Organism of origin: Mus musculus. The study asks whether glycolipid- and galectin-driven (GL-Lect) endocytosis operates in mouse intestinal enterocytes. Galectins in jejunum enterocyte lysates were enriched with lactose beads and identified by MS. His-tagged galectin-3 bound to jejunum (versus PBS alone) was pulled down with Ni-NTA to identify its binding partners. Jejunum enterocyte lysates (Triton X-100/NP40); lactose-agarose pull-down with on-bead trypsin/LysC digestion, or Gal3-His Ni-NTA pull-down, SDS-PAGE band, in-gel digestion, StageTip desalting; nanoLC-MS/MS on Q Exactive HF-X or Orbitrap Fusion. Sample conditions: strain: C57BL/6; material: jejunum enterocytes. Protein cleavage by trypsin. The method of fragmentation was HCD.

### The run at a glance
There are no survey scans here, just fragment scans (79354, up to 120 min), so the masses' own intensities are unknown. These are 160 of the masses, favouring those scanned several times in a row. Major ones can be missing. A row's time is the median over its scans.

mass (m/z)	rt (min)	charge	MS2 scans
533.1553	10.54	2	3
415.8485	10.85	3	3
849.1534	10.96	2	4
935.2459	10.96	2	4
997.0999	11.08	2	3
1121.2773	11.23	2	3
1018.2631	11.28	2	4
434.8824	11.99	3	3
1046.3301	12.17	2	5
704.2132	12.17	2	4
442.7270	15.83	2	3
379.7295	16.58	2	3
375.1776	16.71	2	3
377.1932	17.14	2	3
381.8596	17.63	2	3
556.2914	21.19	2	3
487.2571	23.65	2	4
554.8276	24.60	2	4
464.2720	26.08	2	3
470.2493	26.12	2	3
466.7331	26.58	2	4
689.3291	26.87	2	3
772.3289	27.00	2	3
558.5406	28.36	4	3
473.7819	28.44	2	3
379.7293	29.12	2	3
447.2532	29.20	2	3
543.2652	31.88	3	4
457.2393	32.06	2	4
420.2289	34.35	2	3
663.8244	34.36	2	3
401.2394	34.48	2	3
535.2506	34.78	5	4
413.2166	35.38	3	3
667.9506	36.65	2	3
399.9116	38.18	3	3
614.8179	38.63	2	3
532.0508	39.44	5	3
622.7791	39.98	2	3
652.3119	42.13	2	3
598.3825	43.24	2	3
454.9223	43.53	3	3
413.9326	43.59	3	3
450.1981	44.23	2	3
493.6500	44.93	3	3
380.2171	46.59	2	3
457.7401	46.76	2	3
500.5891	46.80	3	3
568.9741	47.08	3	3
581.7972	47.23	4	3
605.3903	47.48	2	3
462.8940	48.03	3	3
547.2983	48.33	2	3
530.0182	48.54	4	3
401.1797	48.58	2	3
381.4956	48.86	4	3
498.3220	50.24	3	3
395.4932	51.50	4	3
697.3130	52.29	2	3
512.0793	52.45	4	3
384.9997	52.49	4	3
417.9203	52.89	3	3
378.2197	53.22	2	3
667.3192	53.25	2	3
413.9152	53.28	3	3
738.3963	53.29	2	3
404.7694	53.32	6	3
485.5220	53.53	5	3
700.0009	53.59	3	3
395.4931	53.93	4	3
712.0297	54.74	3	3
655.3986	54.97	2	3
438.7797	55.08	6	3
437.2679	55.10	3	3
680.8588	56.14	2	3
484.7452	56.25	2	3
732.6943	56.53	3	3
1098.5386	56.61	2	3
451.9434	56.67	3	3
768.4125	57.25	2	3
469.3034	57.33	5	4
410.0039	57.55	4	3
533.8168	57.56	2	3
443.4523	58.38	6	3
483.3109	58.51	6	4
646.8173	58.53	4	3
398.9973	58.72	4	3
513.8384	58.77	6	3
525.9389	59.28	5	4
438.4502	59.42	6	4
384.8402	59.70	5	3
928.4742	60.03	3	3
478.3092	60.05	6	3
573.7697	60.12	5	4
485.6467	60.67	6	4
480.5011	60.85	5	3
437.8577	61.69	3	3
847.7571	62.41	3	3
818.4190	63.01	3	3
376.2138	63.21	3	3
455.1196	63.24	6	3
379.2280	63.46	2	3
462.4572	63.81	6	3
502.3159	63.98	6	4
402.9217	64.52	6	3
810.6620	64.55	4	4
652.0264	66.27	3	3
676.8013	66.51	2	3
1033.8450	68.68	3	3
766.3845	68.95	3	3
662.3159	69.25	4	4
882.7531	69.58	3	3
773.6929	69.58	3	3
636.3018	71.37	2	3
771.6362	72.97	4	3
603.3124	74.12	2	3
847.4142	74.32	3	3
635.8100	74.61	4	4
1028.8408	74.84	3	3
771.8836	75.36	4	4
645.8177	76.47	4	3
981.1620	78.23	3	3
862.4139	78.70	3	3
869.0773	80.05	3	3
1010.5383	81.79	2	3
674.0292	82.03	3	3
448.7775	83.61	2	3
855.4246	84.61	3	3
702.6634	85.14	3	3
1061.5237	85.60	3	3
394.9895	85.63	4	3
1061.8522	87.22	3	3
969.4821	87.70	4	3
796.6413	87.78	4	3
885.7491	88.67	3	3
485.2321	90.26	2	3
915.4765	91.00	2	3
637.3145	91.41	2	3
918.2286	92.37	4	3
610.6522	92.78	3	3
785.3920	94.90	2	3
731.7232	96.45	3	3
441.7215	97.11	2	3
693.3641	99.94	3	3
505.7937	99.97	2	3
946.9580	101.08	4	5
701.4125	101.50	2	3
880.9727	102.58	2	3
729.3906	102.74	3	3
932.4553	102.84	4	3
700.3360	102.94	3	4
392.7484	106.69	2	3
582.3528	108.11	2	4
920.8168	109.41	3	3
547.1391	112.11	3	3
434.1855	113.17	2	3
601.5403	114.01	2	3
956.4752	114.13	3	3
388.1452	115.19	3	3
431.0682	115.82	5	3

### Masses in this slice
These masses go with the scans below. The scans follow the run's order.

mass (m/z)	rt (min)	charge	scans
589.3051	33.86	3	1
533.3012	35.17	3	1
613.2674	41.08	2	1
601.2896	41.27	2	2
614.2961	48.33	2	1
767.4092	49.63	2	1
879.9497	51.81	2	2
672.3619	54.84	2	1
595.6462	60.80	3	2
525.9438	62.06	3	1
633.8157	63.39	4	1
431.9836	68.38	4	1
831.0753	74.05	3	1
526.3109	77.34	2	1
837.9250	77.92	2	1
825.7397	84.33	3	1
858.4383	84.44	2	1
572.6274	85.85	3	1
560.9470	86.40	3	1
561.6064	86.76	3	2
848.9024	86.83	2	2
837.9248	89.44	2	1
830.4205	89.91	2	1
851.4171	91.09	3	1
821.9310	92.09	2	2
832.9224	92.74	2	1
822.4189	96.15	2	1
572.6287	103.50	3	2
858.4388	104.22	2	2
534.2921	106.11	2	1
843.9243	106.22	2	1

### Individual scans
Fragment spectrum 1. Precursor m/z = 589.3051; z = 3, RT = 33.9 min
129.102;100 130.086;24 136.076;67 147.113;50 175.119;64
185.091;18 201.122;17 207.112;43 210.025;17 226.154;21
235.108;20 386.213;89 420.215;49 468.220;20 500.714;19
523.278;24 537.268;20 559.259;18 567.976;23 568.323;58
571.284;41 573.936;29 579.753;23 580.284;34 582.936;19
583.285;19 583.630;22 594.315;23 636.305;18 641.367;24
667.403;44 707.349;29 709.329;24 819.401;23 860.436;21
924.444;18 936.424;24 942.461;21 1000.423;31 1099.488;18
ID: KPSIAAVVGSM(ox)DAHPNR
Confidence in the match: high
Identified fragments:
y1	175.119
y3	386.213
y4	523.278
y5	594.315
y6	709.329
y9	1000.423
y9²⁺	500.714
y10	1099.488
y16²⁺	819.401
b2	226.154
b7	667.403
y9-CH4SO	936.424
p-NH3³⁺	583.630

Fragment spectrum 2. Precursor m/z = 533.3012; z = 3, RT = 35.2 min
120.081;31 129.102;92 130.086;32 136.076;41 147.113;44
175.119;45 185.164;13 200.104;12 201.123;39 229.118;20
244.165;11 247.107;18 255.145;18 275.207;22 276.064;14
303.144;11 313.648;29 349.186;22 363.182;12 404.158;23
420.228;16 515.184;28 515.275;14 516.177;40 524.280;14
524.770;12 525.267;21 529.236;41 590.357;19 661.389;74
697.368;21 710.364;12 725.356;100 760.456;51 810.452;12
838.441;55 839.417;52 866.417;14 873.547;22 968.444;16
ID: GREEGPVLVADTVKK
Confidence in the match: high
Identified fragments:
y1	147.113
y2	275.207
y6	661.389
y7	760.456
y8	873.547
b5	529.236
b6²⁺	313.648
b7	725.356
b7²⁺	363.182
b8	838.441
y1-H2O	129.102
y1-NH3	130.086
a8	810.452
int(TV)	201.123

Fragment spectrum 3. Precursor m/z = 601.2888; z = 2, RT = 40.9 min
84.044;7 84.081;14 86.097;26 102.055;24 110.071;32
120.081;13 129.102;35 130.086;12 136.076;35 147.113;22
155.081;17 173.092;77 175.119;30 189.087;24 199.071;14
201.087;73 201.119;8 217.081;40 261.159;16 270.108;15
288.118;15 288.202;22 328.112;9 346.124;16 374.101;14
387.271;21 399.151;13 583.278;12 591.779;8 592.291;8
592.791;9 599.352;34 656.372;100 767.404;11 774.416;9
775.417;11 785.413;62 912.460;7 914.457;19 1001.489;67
ID: AESEEGPDVLR
Confidence in the match: high
Identified fragments:
y1	175.119
y2	288.202
y3	387.271
y5	599.352
y6	656.372
y7	785.413
y8	914.457
y9	1001.489
b2	201.087
b3	288.118
y7-H2O	767.404
b3-H2O	270.108
b4-H2O	399.151
a2	173.092
int(GP)	155.081
int(ES-CO)	189.087
int(ES-H2O)	199.071
int(ES)	217.081
int(ESE-H2O)	328.112
int(ESE)	346.124
imm(E-H2O)	84.044
imm(L/I)	86.097
imm(E)	102.055

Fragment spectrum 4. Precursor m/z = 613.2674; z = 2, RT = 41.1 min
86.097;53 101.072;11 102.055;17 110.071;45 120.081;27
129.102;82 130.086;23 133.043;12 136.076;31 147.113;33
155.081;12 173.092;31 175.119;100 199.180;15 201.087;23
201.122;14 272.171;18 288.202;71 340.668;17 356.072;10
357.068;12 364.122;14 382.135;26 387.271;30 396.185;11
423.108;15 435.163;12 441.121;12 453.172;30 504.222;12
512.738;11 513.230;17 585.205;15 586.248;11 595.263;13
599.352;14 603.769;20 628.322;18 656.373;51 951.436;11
Relative to scan 3, this peptide measures about 23.96 Da heavier. Shared peaks include that scan's b2, y1, y2, y3, y5 and y6.
ID: AESEEGPDVLR with an aluminium ion in place of three protons (+23.958 Da) (unlocalised)
Confidence in the match: fairly high
Identified fragments:
y1	175.119
y2	288.202
y3	387.271
y5	599.352
y6	656.373
y9²⁺	513.230
b2	201.087
b4	441.121
y9-H2O²⁺	504.222
b4-H2O	423.108
a2	173.092
int(GP)	155.081
imm(L/I)	86.097
imm(E)	102.055

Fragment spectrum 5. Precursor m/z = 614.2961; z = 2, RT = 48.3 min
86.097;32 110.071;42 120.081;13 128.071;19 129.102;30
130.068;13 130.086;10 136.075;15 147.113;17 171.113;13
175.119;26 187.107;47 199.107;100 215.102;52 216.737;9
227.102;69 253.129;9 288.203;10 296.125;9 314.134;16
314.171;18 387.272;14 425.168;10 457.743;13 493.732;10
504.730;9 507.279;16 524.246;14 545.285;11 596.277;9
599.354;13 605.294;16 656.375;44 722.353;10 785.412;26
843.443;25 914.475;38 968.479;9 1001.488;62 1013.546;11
Compared with scan 3, this peptide measures about 26.01 Da heavier. The peaks in common include that scan's y1, y2, y3, y5, y6, y7 and y9. Moved by the same mass: scan 3's b2 to 227.102, b3 to 314.134.
ID: (+26)-AESEEGPDVLR
Confidence in the match: medium
Identified fragments:
y1	175.119
y2	288.203
y3	387.272
y5	599.354
y6	656.375
y7	785.412
y9	1001.488
b2	227.102
b3	314.134
b3-H2O	296.125
b4-H2O	425.168
a2	199.107
p-H2O²⁺	605.294
int(DV-CO)	187.107
int(DV)	215.102
imm(L/I)	86.097

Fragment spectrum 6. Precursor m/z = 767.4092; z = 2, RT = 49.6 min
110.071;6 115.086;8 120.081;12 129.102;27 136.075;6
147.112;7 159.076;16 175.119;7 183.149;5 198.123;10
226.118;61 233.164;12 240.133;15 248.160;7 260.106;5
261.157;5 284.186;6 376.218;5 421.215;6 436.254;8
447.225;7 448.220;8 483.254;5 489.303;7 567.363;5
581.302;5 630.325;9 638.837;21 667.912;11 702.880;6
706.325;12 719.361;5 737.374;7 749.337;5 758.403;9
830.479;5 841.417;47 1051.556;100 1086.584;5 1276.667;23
ID: EKPQPIPYVYGSR
Confidence in the match: high
Identified fragments:
y1	175.119
y5	581.302
y7	841.417
y7²⁺	421.215
y9	1051.556
y11	1276.667
y11²⁺	638.837
y12²⁺	702.880
b4	483.254
y11-NH3²⁺	630.325
b2-H2O	240.133
p-H2O²⁺	758.403
int(PQ-CO)	198.123
int(PQ)	226.118
int(PQPI)	436.254
imm(Y)	136.075

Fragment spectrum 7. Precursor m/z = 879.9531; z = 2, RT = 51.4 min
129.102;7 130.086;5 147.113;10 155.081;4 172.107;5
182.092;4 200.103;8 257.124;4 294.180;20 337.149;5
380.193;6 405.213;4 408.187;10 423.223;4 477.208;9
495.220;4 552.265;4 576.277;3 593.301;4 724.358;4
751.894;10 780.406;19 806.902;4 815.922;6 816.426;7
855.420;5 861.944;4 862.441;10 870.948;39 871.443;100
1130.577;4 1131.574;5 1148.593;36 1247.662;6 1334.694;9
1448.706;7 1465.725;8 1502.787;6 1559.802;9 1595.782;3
ID: QAGPASVPLRTEEEFK
Confidence in the match: high
Identified fragments:
y1	147.113
y2	294.180
y3	423.223
y4	552.265
y9	1148.593
y10	1247.662
y11	1334.694
y13	1502.787
y13²⁺	751.894
y14	1559.802
y14²⁺	780.406
y15²⁺	815.922
b2	200.103
b3	257.124
b14	1465.725
b15²⁺	806.902
y1-H2O	129.102
y1-NH3	130.086
y3-H2O	405.213
y9-H2O	1130.577
y9-NH3	1131.574
b2-H2O	182.092
b4-NH3	337.149
b5-NH3	408.187
b6-NH3	495.220
b7-H2O	593.301
b14-NH3	1448.706
b14-H2O²⁺	724.358
a2	172.107
p-H2O²⁺	870.948
p-NH3²⁺	871.443
int(GP)	155.081
y15²⁺ iso1	816.426

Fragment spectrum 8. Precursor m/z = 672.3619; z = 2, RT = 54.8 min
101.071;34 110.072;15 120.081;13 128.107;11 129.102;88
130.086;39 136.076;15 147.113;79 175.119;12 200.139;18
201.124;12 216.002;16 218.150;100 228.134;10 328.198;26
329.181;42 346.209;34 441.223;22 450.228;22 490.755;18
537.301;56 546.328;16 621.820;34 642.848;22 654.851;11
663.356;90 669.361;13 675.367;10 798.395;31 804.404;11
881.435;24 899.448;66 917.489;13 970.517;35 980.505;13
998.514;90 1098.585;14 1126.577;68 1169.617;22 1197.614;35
ID: (ac)-LDRLEETVQAK
Confidence in the match: fairly high
Identified fragments:
y1	147.113
y2	218.150
y3	346.209
y5	546.328
y6	675.367
y7	804.404
y8	917.489
y9²⁺	537.301
b5	669.361
b6	798.395
b7	899.448
b7²⁺	450.228
b8	998.514
b9	1126.577
b10	1197.614
y1-H2O	129.102
y1-NH3	130.086
y2-H2O	200.139
y2-NH3	201.124
y3-H2O	328.198
y3-NH3	329.181
b7-H2O	881.435
b7-H2O²⁺	441.223
b8-H2O	980.505
b8-H2O²⁺	490.755
a1	128.107
a8	970.517
a9	1098.585
a10	1169.617
p-H2O²⁺	663.356
int(VQ)	228.134
imm(Q)	101.071

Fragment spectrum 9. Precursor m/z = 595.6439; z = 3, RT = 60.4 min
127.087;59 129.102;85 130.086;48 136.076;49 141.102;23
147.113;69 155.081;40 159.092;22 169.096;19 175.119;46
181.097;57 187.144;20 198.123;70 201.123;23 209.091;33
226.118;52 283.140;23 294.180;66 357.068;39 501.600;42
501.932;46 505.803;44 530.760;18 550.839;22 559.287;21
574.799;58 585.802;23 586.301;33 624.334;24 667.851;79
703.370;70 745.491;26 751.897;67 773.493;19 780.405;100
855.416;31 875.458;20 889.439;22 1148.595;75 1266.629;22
Compared with scan 7, the neutral mass is about 26.02 Da heavier. Shared peaks include scan 7's y1, y2, y9, y13²⁺ and y14²⁺. Shifted by that mass: that scan's b2 to 226.118, b3 to 283.140.
ID: (+26)-QAGPASVPLRTEEEFK
Confidence in the match: fairly high
Identified fragments:
y1	147.113
y2	294.180
y9	1148.595
y9²⁺	574.799
y10²⁺	624.334
y11²⁺	667.851
y12²⁺	703.370
y13²⁺	751.897
y13³⁺	501.600
y14²⁺	780.405
b1	155.081
b2	226.118
b3	283.140
y1-H2O	129.102
y1-NH3	130.086
b2-NH3	209.091
a1	127.087
a2	198.123
int(PA-CO)	141.102
int(PA)	169.096
y13³⁺ iso1	501.932

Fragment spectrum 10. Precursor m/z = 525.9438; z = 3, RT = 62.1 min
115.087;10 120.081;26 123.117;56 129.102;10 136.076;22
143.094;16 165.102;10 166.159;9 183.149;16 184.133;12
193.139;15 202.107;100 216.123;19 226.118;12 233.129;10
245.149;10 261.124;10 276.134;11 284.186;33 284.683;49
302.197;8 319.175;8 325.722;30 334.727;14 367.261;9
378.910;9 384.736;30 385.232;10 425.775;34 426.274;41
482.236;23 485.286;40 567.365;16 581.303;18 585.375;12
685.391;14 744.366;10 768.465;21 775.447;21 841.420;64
ID: (ac)-EKPQPIPYVYGSR
Confidence in the match: very low
Identified fragments:
y3	319.175
y4	482.236
y5	581.303
y6	744.366
y7	841.420
imm(Y)	136.076

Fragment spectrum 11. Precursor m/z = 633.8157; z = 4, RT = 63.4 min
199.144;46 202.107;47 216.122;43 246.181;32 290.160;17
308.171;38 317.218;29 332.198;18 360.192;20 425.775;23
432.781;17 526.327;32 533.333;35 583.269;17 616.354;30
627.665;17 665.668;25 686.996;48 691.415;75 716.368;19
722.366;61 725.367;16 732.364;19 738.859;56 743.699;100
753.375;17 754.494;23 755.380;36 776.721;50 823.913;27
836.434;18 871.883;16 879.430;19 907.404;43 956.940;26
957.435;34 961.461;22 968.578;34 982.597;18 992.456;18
ID: VVGIHM(ox)QGIGC(cam)DEM(cam)LQGFAVAVK
Confidence in the match: very low
Alternative assignments: VVGIH(cam)MQGIGC(cam)DEM(ox)LQGFAVAVK (very low)
Identified fragments, assuming the first:
y2	246.181
y3	317.218
y7	691.415
b2	199.144

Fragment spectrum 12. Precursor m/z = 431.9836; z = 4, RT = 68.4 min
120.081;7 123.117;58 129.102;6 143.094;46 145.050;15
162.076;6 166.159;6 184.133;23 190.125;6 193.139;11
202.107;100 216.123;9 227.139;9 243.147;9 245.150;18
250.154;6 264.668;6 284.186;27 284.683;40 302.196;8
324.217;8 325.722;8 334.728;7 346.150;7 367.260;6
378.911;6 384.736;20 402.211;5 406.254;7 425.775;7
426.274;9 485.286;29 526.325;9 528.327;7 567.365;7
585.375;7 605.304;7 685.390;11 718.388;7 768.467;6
ID: QHLEPFVGVLSSHFK
Confidence in the match: low
Identified fragments:
y3²⁺	216.123
y6	718.388
b5	605.304
y1-H2O	129.102
imm(F)	120.081

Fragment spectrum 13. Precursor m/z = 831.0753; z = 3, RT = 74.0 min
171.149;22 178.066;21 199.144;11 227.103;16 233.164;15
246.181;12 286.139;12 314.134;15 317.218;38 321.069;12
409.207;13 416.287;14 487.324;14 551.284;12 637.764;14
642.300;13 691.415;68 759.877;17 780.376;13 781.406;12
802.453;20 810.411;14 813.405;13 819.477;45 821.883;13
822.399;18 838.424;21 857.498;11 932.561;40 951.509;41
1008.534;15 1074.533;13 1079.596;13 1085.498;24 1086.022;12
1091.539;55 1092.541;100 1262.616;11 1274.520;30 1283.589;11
ID: VVGIHM(ox)QGIGC(cam)DEM(ox)LQGFAVAVK
Confidence in the match: high
Identified fragments:
y2	246.181
y3	317.218
y4	416.287
y5	487.324
y7	691.415
y8	819.477
y9	932.561
y10	1079.596
b2	199.144
b7	781.406
b8	838.424
b9	951.509
b10	1008.534
b12	1283.589
b12²⁺	642.300
y8-NH3	802.453
a2	171.149

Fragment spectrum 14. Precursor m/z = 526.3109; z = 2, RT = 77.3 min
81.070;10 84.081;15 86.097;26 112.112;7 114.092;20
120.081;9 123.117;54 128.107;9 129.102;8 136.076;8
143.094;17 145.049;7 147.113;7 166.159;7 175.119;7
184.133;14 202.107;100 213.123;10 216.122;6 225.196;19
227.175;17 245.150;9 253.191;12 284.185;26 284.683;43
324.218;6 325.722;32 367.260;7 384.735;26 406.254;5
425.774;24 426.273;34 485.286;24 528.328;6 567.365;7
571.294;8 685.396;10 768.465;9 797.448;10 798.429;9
ID: (ac)-VLEALHSIK
Confidence in the match: very low
Identified fragments:
y1	147.113
y7	797.448
y1-H2O	129.102
a1	114.092
a2	227.175
imm(K-NH3)	84.081
imm(L/I)	86.097

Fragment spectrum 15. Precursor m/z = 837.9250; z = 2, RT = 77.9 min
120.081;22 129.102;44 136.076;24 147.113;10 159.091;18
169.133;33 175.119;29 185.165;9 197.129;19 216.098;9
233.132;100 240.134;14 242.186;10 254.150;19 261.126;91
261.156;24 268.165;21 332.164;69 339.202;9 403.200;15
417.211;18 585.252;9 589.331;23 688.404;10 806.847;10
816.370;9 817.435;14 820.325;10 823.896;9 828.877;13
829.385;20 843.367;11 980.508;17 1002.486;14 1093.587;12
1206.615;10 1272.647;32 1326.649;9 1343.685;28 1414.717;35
ID: M(diox)LAAYLYEVSQLKN
Confidence in the match: very low
Identified fragments:
y2	261.156
y5	589.331
y6	688.404
y7	817.435
y8	980.508
y9	1093.587
b12	1414.717
imm(Y)	136.076

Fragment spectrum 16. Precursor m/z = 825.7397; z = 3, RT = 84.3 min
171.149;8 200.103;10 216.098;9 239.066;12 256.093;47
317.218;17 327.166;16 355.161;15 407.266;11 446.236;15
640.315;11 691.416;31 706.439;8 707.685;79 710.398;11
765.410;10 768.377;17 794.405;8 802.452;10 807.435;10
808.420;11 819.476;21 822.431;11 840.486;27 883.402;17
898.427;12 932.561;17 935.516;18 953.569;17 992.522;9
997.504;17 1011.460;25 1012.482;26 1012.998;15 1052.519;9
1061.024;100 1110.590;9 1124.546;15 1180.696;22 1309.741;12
Against scan 13, this peptide measures about 16.01 Da lighter. The peaks in common include that scan's y3, y7, y8 and y9. Moved by the same mass: scan 13's b7 to 765.410, b8 to 822.431, b9 to 935.516.
ID: VVGIHMQGIGC(cam)DEM(ox)LQGFAVAVK
Confidence in the match: fairly high
Identified fragments:
y3	317.218
y7	691.416
y8	819.476
y9	932.561
b7	765.410
b8	822.431
b9	935.516
y8-NH3	802.452
a2	171.149

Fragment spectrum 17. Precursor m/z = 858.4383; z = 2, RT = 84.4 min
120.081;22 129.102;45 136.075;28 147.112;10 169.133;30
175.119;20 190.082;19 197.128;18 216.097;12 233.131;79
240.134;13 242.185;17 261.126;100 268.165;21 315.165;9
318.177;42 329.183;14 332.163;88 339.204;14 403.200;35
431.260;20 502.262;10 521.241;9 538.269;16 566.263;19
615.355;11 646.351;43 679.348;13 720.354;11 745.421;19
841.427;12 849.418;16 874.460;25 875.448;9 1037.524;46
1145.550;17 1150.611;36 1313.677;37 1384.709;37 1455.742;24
ID: M(ox)LAAYLYEVSQLK(cam)N
Confidence in the match: medium
Identified fragments:
y2	318.177
y3	431.260
y5	646.351
y6	745.421
y7	874.460
y8	1037.524
y9	1150.611
y10	1313.677
y11	1384.709
y12	1455.742
b2	261.126
b3	332.163
b4	403.200
b5	566.263
b6	679.348
b2-CH4SO	197.128
b3-CH4SO	268.165
b4-CH4SO	339.204
b5-CH4SO	502.262
a2	233.131
a5	538.269
int(SQ)	216.097
int(VSQ)	315.165
int(SQL)	329.183
imm(Y)	136.075

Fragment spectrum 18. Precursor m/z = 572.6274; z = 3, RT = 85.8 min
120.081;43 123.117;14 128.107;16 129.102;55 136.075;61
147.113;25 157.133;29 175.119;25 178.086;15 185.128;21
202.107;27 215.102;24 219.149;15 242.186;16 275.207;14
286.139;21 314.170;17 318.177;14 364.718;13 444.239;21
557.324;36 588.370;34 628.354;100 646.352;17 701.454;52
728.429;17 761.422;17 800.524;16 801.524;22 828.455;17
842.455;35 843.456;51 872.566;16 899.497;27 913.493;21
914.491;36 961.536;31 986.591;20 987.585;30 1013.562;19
ID: M(ox)LAAYLYEVSQLK(cam)N
Confidence in the match: very low
Identified fragments:
y2	318.177
y5	646.352
imm(Y)	136.075

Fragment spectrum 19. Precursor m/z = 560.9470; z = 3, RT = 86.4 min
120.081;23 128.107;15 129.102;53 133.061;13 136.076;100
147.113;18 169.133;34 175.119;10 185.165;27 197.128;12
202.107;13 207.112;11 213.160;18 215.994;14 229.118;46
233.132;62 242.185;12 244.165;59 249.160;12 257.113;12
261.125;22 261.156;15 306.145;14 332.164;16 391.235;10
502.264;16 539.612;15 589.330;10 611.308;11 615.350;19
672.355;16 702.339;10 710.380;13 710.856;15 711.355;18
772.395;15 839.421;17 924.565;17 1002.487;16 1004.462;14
ID: M(ox)LAAYLYEVSQLKN plus a sodium ion in place of a proton (+21.982 Da), site not determined
Confidence in the match: fairly high
Identified fragments:
y1	133.061
y2	261.156
y5	589.330
y7	839.421
y8	1002.487
y12²⁺	710.856
b2	261.125
b3	332.164
y12-NH3²⁺	702.339
b2-CH4SO	197.128
b5-CH4SO	502.264
b6-CH4SO	615.350
a2	233.132
p-CH4SO³⁺	539.612
int(AAY)	306.145
imm(Y)	136.076
y12²⁺ iso1	711.355

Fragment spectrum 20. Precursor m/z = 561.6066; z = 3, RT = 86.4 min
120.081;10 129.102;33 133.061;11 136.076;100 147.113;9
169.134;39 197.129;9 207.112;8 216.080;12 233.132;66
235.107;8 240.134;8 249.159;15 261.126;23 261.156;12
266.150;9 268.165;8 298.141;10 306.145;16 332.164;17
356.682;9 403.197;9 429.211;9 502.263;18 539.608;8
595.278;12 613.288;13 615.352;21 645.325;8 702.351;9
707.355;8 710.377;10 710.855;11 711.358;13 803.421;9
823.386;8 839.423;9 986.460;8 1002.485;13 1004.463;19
ID: unassigned

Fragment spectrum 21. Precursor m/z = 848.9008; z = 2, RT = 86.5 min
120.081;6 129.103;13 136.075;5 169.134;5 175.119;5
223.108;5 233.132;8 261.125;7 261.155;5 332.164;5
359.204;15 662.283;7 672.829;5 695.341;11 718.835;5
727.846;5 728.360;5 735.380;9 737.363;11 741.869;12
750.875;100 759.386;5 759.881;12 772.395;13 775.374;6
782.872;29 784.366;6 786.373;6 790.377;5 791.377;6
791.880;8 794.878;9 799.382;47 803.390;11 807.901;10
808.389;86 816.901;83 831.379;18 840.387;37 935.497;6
ID: no confident match

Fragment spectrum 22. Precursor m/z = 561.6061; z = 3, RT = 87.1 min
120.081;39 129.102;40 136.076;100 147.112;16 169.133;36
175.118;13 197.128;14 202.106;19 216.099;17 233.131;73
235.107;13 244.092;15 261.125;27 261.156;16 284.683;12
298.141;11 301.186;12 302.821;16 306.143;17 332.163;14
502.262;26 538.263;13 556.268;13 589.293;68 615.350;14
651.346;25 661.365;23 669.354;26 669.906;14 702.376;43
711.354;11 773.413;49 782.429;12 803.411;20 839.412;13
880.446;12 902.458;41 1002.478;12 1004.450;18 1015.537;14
ID: not identified

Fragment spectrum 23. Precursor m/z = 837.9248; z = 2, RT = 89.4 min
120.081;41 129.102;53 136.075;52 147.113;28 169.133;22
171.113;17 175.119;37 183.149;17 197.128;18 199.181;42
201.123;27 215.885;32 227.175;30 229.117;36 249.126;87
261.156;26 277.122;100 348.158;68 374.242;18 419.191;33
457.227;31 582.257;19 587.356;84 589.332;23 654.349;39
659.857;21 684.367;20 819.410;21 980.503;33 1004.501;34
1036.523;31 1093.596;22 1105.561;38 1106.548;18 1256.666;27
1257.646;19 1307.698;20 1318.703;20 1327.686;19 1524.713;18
ID: M(diox)LAAYLYEVSQLKN
Confidence in the match: fairly high
Identified fragments:
y2	261.156
y3	374.242
y5	589.332
y8	980.503
y9	1093.596
y10	1256.666
y11	1327.686
b2	277.122
b3	348.158
b4	419.191
b5	582.257
a2	249.126
imm(Y)	136.075

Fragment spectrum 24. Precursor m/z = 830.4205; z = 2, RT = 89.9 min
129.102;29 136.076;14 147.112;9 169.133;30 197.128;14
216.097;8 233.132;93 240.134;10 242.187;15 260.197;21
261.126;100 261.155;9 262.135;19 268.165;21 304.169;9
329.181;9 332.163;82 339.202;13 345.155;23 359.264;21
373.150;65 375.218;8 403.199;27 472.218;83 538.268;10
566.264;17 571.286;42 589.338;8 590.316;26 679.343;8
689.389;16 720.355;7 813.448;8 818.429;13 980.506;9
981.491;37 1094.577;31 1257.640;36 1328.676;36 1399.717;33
Against scan 19, the neutral mass is about 20.99 Da lighter. Shared peaks include that scan's b2 and b3. Moved by the same mass: scan 19's y7 to 818.429, y8 to 981.491.
ID: M(ox)LAAYLYEVSQLKN(deam)
Confidence in the match: high
Identified fragments:
y2	262.135
y3	375.218
y5	590.316
y6	689.389
y7	818.429
y8	981.491
y9	1094.577
y10	1257.640
y11	1328.676
y12	1399.717
b2	261.126
b3	332.163
b4	403.199
b5	566.264
b6	679.343
b2-CH4SO	197.128
b3-CH4SO	268.165
b4-CH4SO	339.202
a2	233.132
a3	304.169
a5	538.268
int(SQ)	216.097
int(LK)	242.187
int(SQL)	329.181
imm(Y)	136.076

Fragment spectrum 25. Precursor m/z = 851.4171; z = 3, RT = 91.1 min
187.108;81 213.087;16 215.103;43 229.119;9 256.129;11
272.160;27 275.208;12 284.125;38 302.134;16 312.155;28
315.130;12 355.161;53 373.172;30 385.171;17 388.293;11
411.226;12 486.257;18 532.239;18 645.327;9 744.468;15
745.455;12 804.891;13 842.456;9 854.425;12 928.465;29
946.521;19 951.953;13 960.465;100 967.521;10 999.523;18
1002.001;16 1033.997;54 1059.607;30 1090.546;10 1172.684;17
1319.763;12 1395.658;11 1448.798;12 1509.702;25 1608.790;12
ID: DVSALFPDVVNC(cam)M(ox)QTDNLELKK
Confidence in the match: high
Identified fragments:
y2	275.208
y3	388.293
y6	744.468
y11	1395.658
y12	1509.702
y13	1608.790
y13²⁺	804.891
y14²⁺	854.425
y16²⁺	960.465
y17²⁺	1033.997
y18²⁺	1090.546
b2	215.103
b3	302.134
b4	373.172
b5	486.257
y7-NH3	842.456
y16-CH4SO²⁺	928.465
y16-NH3²⁺	951.953
y17-CH4SO²⁺	1002.001
b3-H2O	284.125
b4-H2O	355.161
a2	187.108
int(PD)	213.087
int(SAL)	272.160
int(PDV)	312.155
int(PDVV)	411.226

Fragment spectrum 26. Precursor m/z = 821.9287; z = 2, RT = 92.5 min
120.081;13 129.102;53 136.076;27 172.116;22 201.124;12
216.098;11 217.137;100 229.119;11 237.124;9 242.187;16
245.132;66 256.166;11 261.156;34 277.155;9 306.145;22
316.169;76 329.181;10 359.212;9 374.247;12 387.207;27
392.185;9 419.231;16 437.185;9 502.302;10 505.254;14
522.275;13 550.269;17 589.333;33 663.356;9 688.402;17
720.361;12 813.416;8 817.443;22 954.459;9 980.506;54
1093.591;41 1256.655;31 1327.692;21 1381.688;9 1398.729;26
Compared with scan 23, this peptide measures about 31.99 Da lighter. The peaks in common include scan 23's y2, y5, y8, y9, y10 and y11. Shifted by that mass: that scan's b2 to 245.132, b3 to 316.169, b4 to 387.207, b5 to 550.269.
ID: MLAAYLYEVSQLKN
Confidence in the match: high
Identified fragments:
y2	261.156
y4	502.302
y5	589.333
y6	688.402
y7	817.443
y8	980.506
y9	1093.591
y10	1256.655
y11	1327.692
y12	1398.729
b2	245.132
b3	316.169
b4	387.207
b5	550.269
b6	663.356
a2	217.137
a4	359.212
a5	522.275
p-NH3²⁺	813.416
int(EV-CO)	201.124
int(SQ)	216.098
int(EV)	229.119
int(LK)	242.187
int(LAA)	256.166
int(YL)	277.155
int(AAY)	306.145
int(SQL)	329.181
int(YEV)	392.185
int(LAAY)	419.231
imm(Y)	136.076

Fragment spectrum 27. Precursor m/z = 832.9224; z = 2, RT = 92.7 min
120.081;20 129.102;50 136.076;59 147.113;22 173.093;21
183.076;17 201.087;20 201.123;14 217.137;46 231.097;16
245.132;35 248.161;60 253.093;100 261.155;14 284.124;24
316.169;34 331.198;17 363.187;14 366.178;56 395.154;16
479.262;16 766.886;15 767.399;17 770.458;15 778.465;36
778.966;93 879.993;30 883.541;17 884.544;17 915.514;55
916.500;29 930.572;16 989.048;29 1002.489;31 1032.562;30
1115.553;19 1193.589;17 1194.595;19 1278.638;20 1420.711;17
Relative to scan 19, this peptide measures about 15.99 Da lighter. Recurring here: that scan's y2 and y8. Moved by the same mass: that scan's b2 to 245.132, b3 to 316.169.
ID: MLAAYLYEVSQLKN with a sodium ion in place of a proton (+21.982 Da); the site is not settled
Confidence in the match: fairly high
Identified fragments:
y2	261.155
y8	1002.489
y10	1278.638
y12	1420.711
y13²⁺	767.399
b2	245.132
b3	316.169
b13²⁺	766.886
a2	217.137
imm(Y)	136.076

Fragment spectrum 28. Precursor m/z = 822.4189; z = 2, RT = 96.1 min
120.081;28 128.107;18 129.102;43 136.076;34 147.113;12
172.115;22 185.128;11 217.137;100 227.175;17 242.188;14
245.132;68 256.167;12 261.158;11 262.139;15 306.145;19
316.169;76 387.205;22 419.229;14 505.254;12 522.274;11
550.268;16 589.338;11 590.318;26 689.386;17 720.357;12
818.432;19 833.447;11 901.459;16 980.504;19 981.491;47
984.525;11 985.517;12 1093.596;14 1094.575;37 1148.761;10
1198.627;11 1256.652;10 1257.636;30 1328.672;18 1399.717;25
Compared with scan 26, this peptide measures about 0.98 Da heavier. Recurring here: that scan's b2, b3, b4 and b5. Shifted by that mass: scan 26's y2 to 262.139, y5 to 590.318, y6 to 689.386, y7 to 818.432, y8 to 981.491.
ID: MLAAYLYEVSQLKN(deam)
Confidence in the match: fairly high
Identified fragments:
y2	262.139
y5	590.318
y6	689.386
y7	818.432
y8	981.491
y9	1094.575
y10	1257.636
y11	1328.672
y12	1399.717
b2	245.132
b3	316.169
b4	387.205
b5	550.268
a2	217.137
a5	522.274
int(LA)	185.128
int(LK)	242.188
int(LAA)	256.167
int(AAY)	306.145
int(LAAY)	419.229
imm(Y)	136.076

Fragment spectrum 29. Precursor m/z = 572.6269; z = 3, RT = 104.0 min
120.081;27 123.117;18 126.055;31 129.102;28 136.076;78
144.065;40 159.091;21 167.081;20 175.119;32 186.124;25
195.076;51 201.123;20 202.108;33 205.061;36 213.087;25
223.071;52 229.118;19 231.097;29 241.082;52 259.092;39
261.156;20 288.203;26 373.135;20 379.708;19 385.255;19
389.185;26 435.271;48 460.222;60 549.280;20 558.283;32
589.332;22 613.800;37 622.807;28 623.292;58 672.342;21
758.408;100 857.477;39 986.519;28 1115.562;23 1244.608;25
ID: (cam)-M(ox)LAAYLYEVSQLKN
Confidence in the match: low
Identified fragments:
y2	261.156
y5	589.332
b1	205.061
b3	389.185
b4	460.222
b5	623.292
imm(Y)	136.076

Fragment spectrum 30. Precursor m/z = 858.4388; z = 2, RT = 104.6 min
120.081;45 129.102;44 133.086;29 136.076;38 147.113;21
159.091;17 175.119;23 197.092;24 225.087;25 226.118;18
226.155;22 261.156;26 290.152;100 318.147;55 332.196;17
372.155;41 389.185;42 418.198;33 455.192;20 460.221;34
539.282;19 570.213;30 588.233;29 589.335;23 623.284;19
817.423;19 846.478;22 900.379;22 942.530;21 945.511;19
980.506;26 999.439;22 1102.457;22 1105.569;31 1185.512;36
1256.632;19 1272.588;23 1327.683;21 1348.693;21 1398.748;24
Against scan 26, the neutral mass is about 73.02 Da heavier. Recurring here: scan 26's y2, y5, y8, y10, y11 and y12. Shifted by that mass: scan 26's b2 to 318.147, b3 to 389.185, b4 to 460.221, b5 to 623.284.
ID: (cam)-M(ox)LAAYLYEVSQLKN
Confidence in the match: medium
Identified fragments:
y2	261.156
y5	589.335
y8	980.506
y10	1256.632
y11	1327.683
y12	1398.748
b2	318.147
b3	389.185
b4	460.221
b5	623.284
a2	290.152
imm(Y)	136.076

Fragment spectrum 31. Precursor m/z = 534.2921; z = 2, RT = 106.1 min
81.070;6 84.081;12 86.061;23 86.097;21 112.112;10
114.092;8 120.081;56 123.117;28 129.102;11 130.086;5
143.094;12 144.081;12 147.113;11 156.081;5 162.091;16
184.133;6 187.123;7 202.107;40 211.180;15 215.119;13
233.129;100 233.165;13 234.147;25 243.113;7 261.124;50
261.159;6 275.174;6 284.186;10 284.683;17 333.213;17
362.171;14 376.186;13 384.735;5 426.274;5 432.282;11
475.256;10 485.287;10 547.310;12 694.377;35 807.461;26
ID: (ac)-AFLFDVVSK
Confidence in the match: medium
Identified fragments:
y1	147.113
y2	234.147
y3	333.213
y4	432.282
y5	547.310
y6	694.377
y7	807.461
b2	261.124
y1-H2O	129.102
y1-NH3	130.086
b2-H2O	243.113
a1	86.061
a2	233.129
int(FL-CO)	233.165
int(FL)	261.159
int(FDV)	362.171
int(LFD)	376.186
int(LFDV)	475.256
imm(K-NH3)	84.081
imm(L/I)	86.097
imm(F)	120.081

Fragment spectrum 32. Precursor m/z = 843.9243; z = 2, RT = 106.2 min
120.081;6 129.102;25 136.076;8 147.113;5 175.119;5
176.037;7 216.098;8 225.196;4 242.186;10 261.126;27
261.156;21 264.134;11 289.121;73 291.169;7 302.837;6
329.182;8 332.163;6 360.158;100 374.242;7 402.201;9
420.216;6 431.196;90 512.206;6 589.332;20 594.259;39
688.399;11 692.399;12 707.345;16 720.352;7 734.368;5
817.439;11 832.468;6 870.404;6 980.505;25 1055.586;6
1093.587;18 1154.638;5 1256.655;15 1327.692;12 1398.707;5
Relative to scan 26, the neutral mass is about 43.99 Da heavier. Shared peaks include that scan's y2, y5, y6, y7, y8, y9, y10 and y11. Shifted by that mass: scan 26's b2 to 289.121, b3 to 360.158, b4 to 431.196, b5 to 594.259, b6 to 707.345.
ID: (fo)-M(ox)LAAYLYEVSQLKN
Confidence in the match: fairly high
Identified fragments:
y2	261.156
y3	374.242
y5	589.332
y6	688.399
y7	817.439
y8	980.505
y9	1093.587
y10	1256.655
y11	1327.692
b1	176.037
b2	289.121
b3	360.158
b4	431.196
b5	594.259
b6	707.345
b7	870.404
a2	261.126
a3	332.163
int(SQ)	216.098
int(LK)	242.186
int(SQL)	329.182
imm(Y)	136.076

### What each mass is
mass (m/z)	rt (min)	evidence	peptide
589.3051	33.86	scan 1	KPSIAAVVGSM(ox)DAHPNR
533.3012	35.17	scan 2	GREEGPVLVADTVKK
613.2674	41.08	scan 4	AESEEGPDVLR, carrying an aluminium ion in place of three protons (+23.958 Da) at an undetermined site
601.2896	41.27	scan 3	AESEEGPDVLR
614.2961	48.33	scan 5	(+26)-AESEEGPDVLR (uncertain)
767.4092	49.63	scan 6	EKPQPIPYVYGSR
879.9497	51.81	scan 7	QAGPASVPLRTEEEFK
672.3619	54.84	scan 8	(ac)-LDRLEETVQAK
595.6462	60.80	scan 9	(+26)-QAGPASVPLRTEEEFK
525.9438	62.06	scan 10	(ac)-EKPQPIPYVYGSR (only a guess)
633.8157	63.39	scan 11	VVGIHM(ox)QGIGC(cam)DEM(cam)LQGFAVAVK (only a guess)
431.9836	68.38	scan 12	QHLEPFVGVLSSHFK (uncertain)
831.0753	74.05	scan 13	VVGIHM(ox)QGIGC(cam)DEM(ox)LQGFAVAVK
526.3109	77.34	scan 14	(ac)-VLEALHSIK (only a guess)
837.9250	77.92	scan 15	M(diox)LAAYLYEVSQLKN (only a guess)
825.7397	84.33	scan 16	VVGIHMQGIGC(cam)DEM(ox)LQGFAVAVK
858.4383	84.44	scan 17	M(ox)LAAYLYEVSQLK(cam)N (uncertain)
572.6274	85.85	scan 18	M(ox)LAAYLYEVSQLK(cam)N (only a guess)
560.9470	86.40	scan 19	M(ox)LAAYLYEVSQLKN with a sodium ion in place of a proton (+21.982 Da); the site is not settled
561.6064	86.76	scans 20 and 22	unlabelled
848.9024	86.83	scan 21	unlabelled
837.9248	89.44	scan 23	M(diox)LAAYLYEVSQLKN
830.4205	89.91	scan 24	M(ox)LAAYLYEVSQLKN(deam)
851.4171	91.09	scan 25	DVSALFPDVVNC(cam)M(ox)QTDNLELKK
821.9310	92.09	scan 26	MLAAYLYEVSQLKN
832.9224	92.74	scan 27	MLAAYLYEVSQLKN and a sodium ion in place of a proton (+21.982 Da), position not fixed by the fragments
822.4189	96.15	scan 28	MLAAYLYEVSQLKN(deam)
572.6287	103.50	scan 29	(cam)-M(ox)LAAYLYEVSQLKN (only a guess)
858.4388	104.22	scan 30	(cam)-M(ox)LAAYLYEVSQLKN (uncertain)
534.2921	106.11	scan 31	(ac)-AFLFDVVSK (uncertain)
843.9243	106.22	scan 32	(fo)-M(ox)LAAYLYEVSQLKN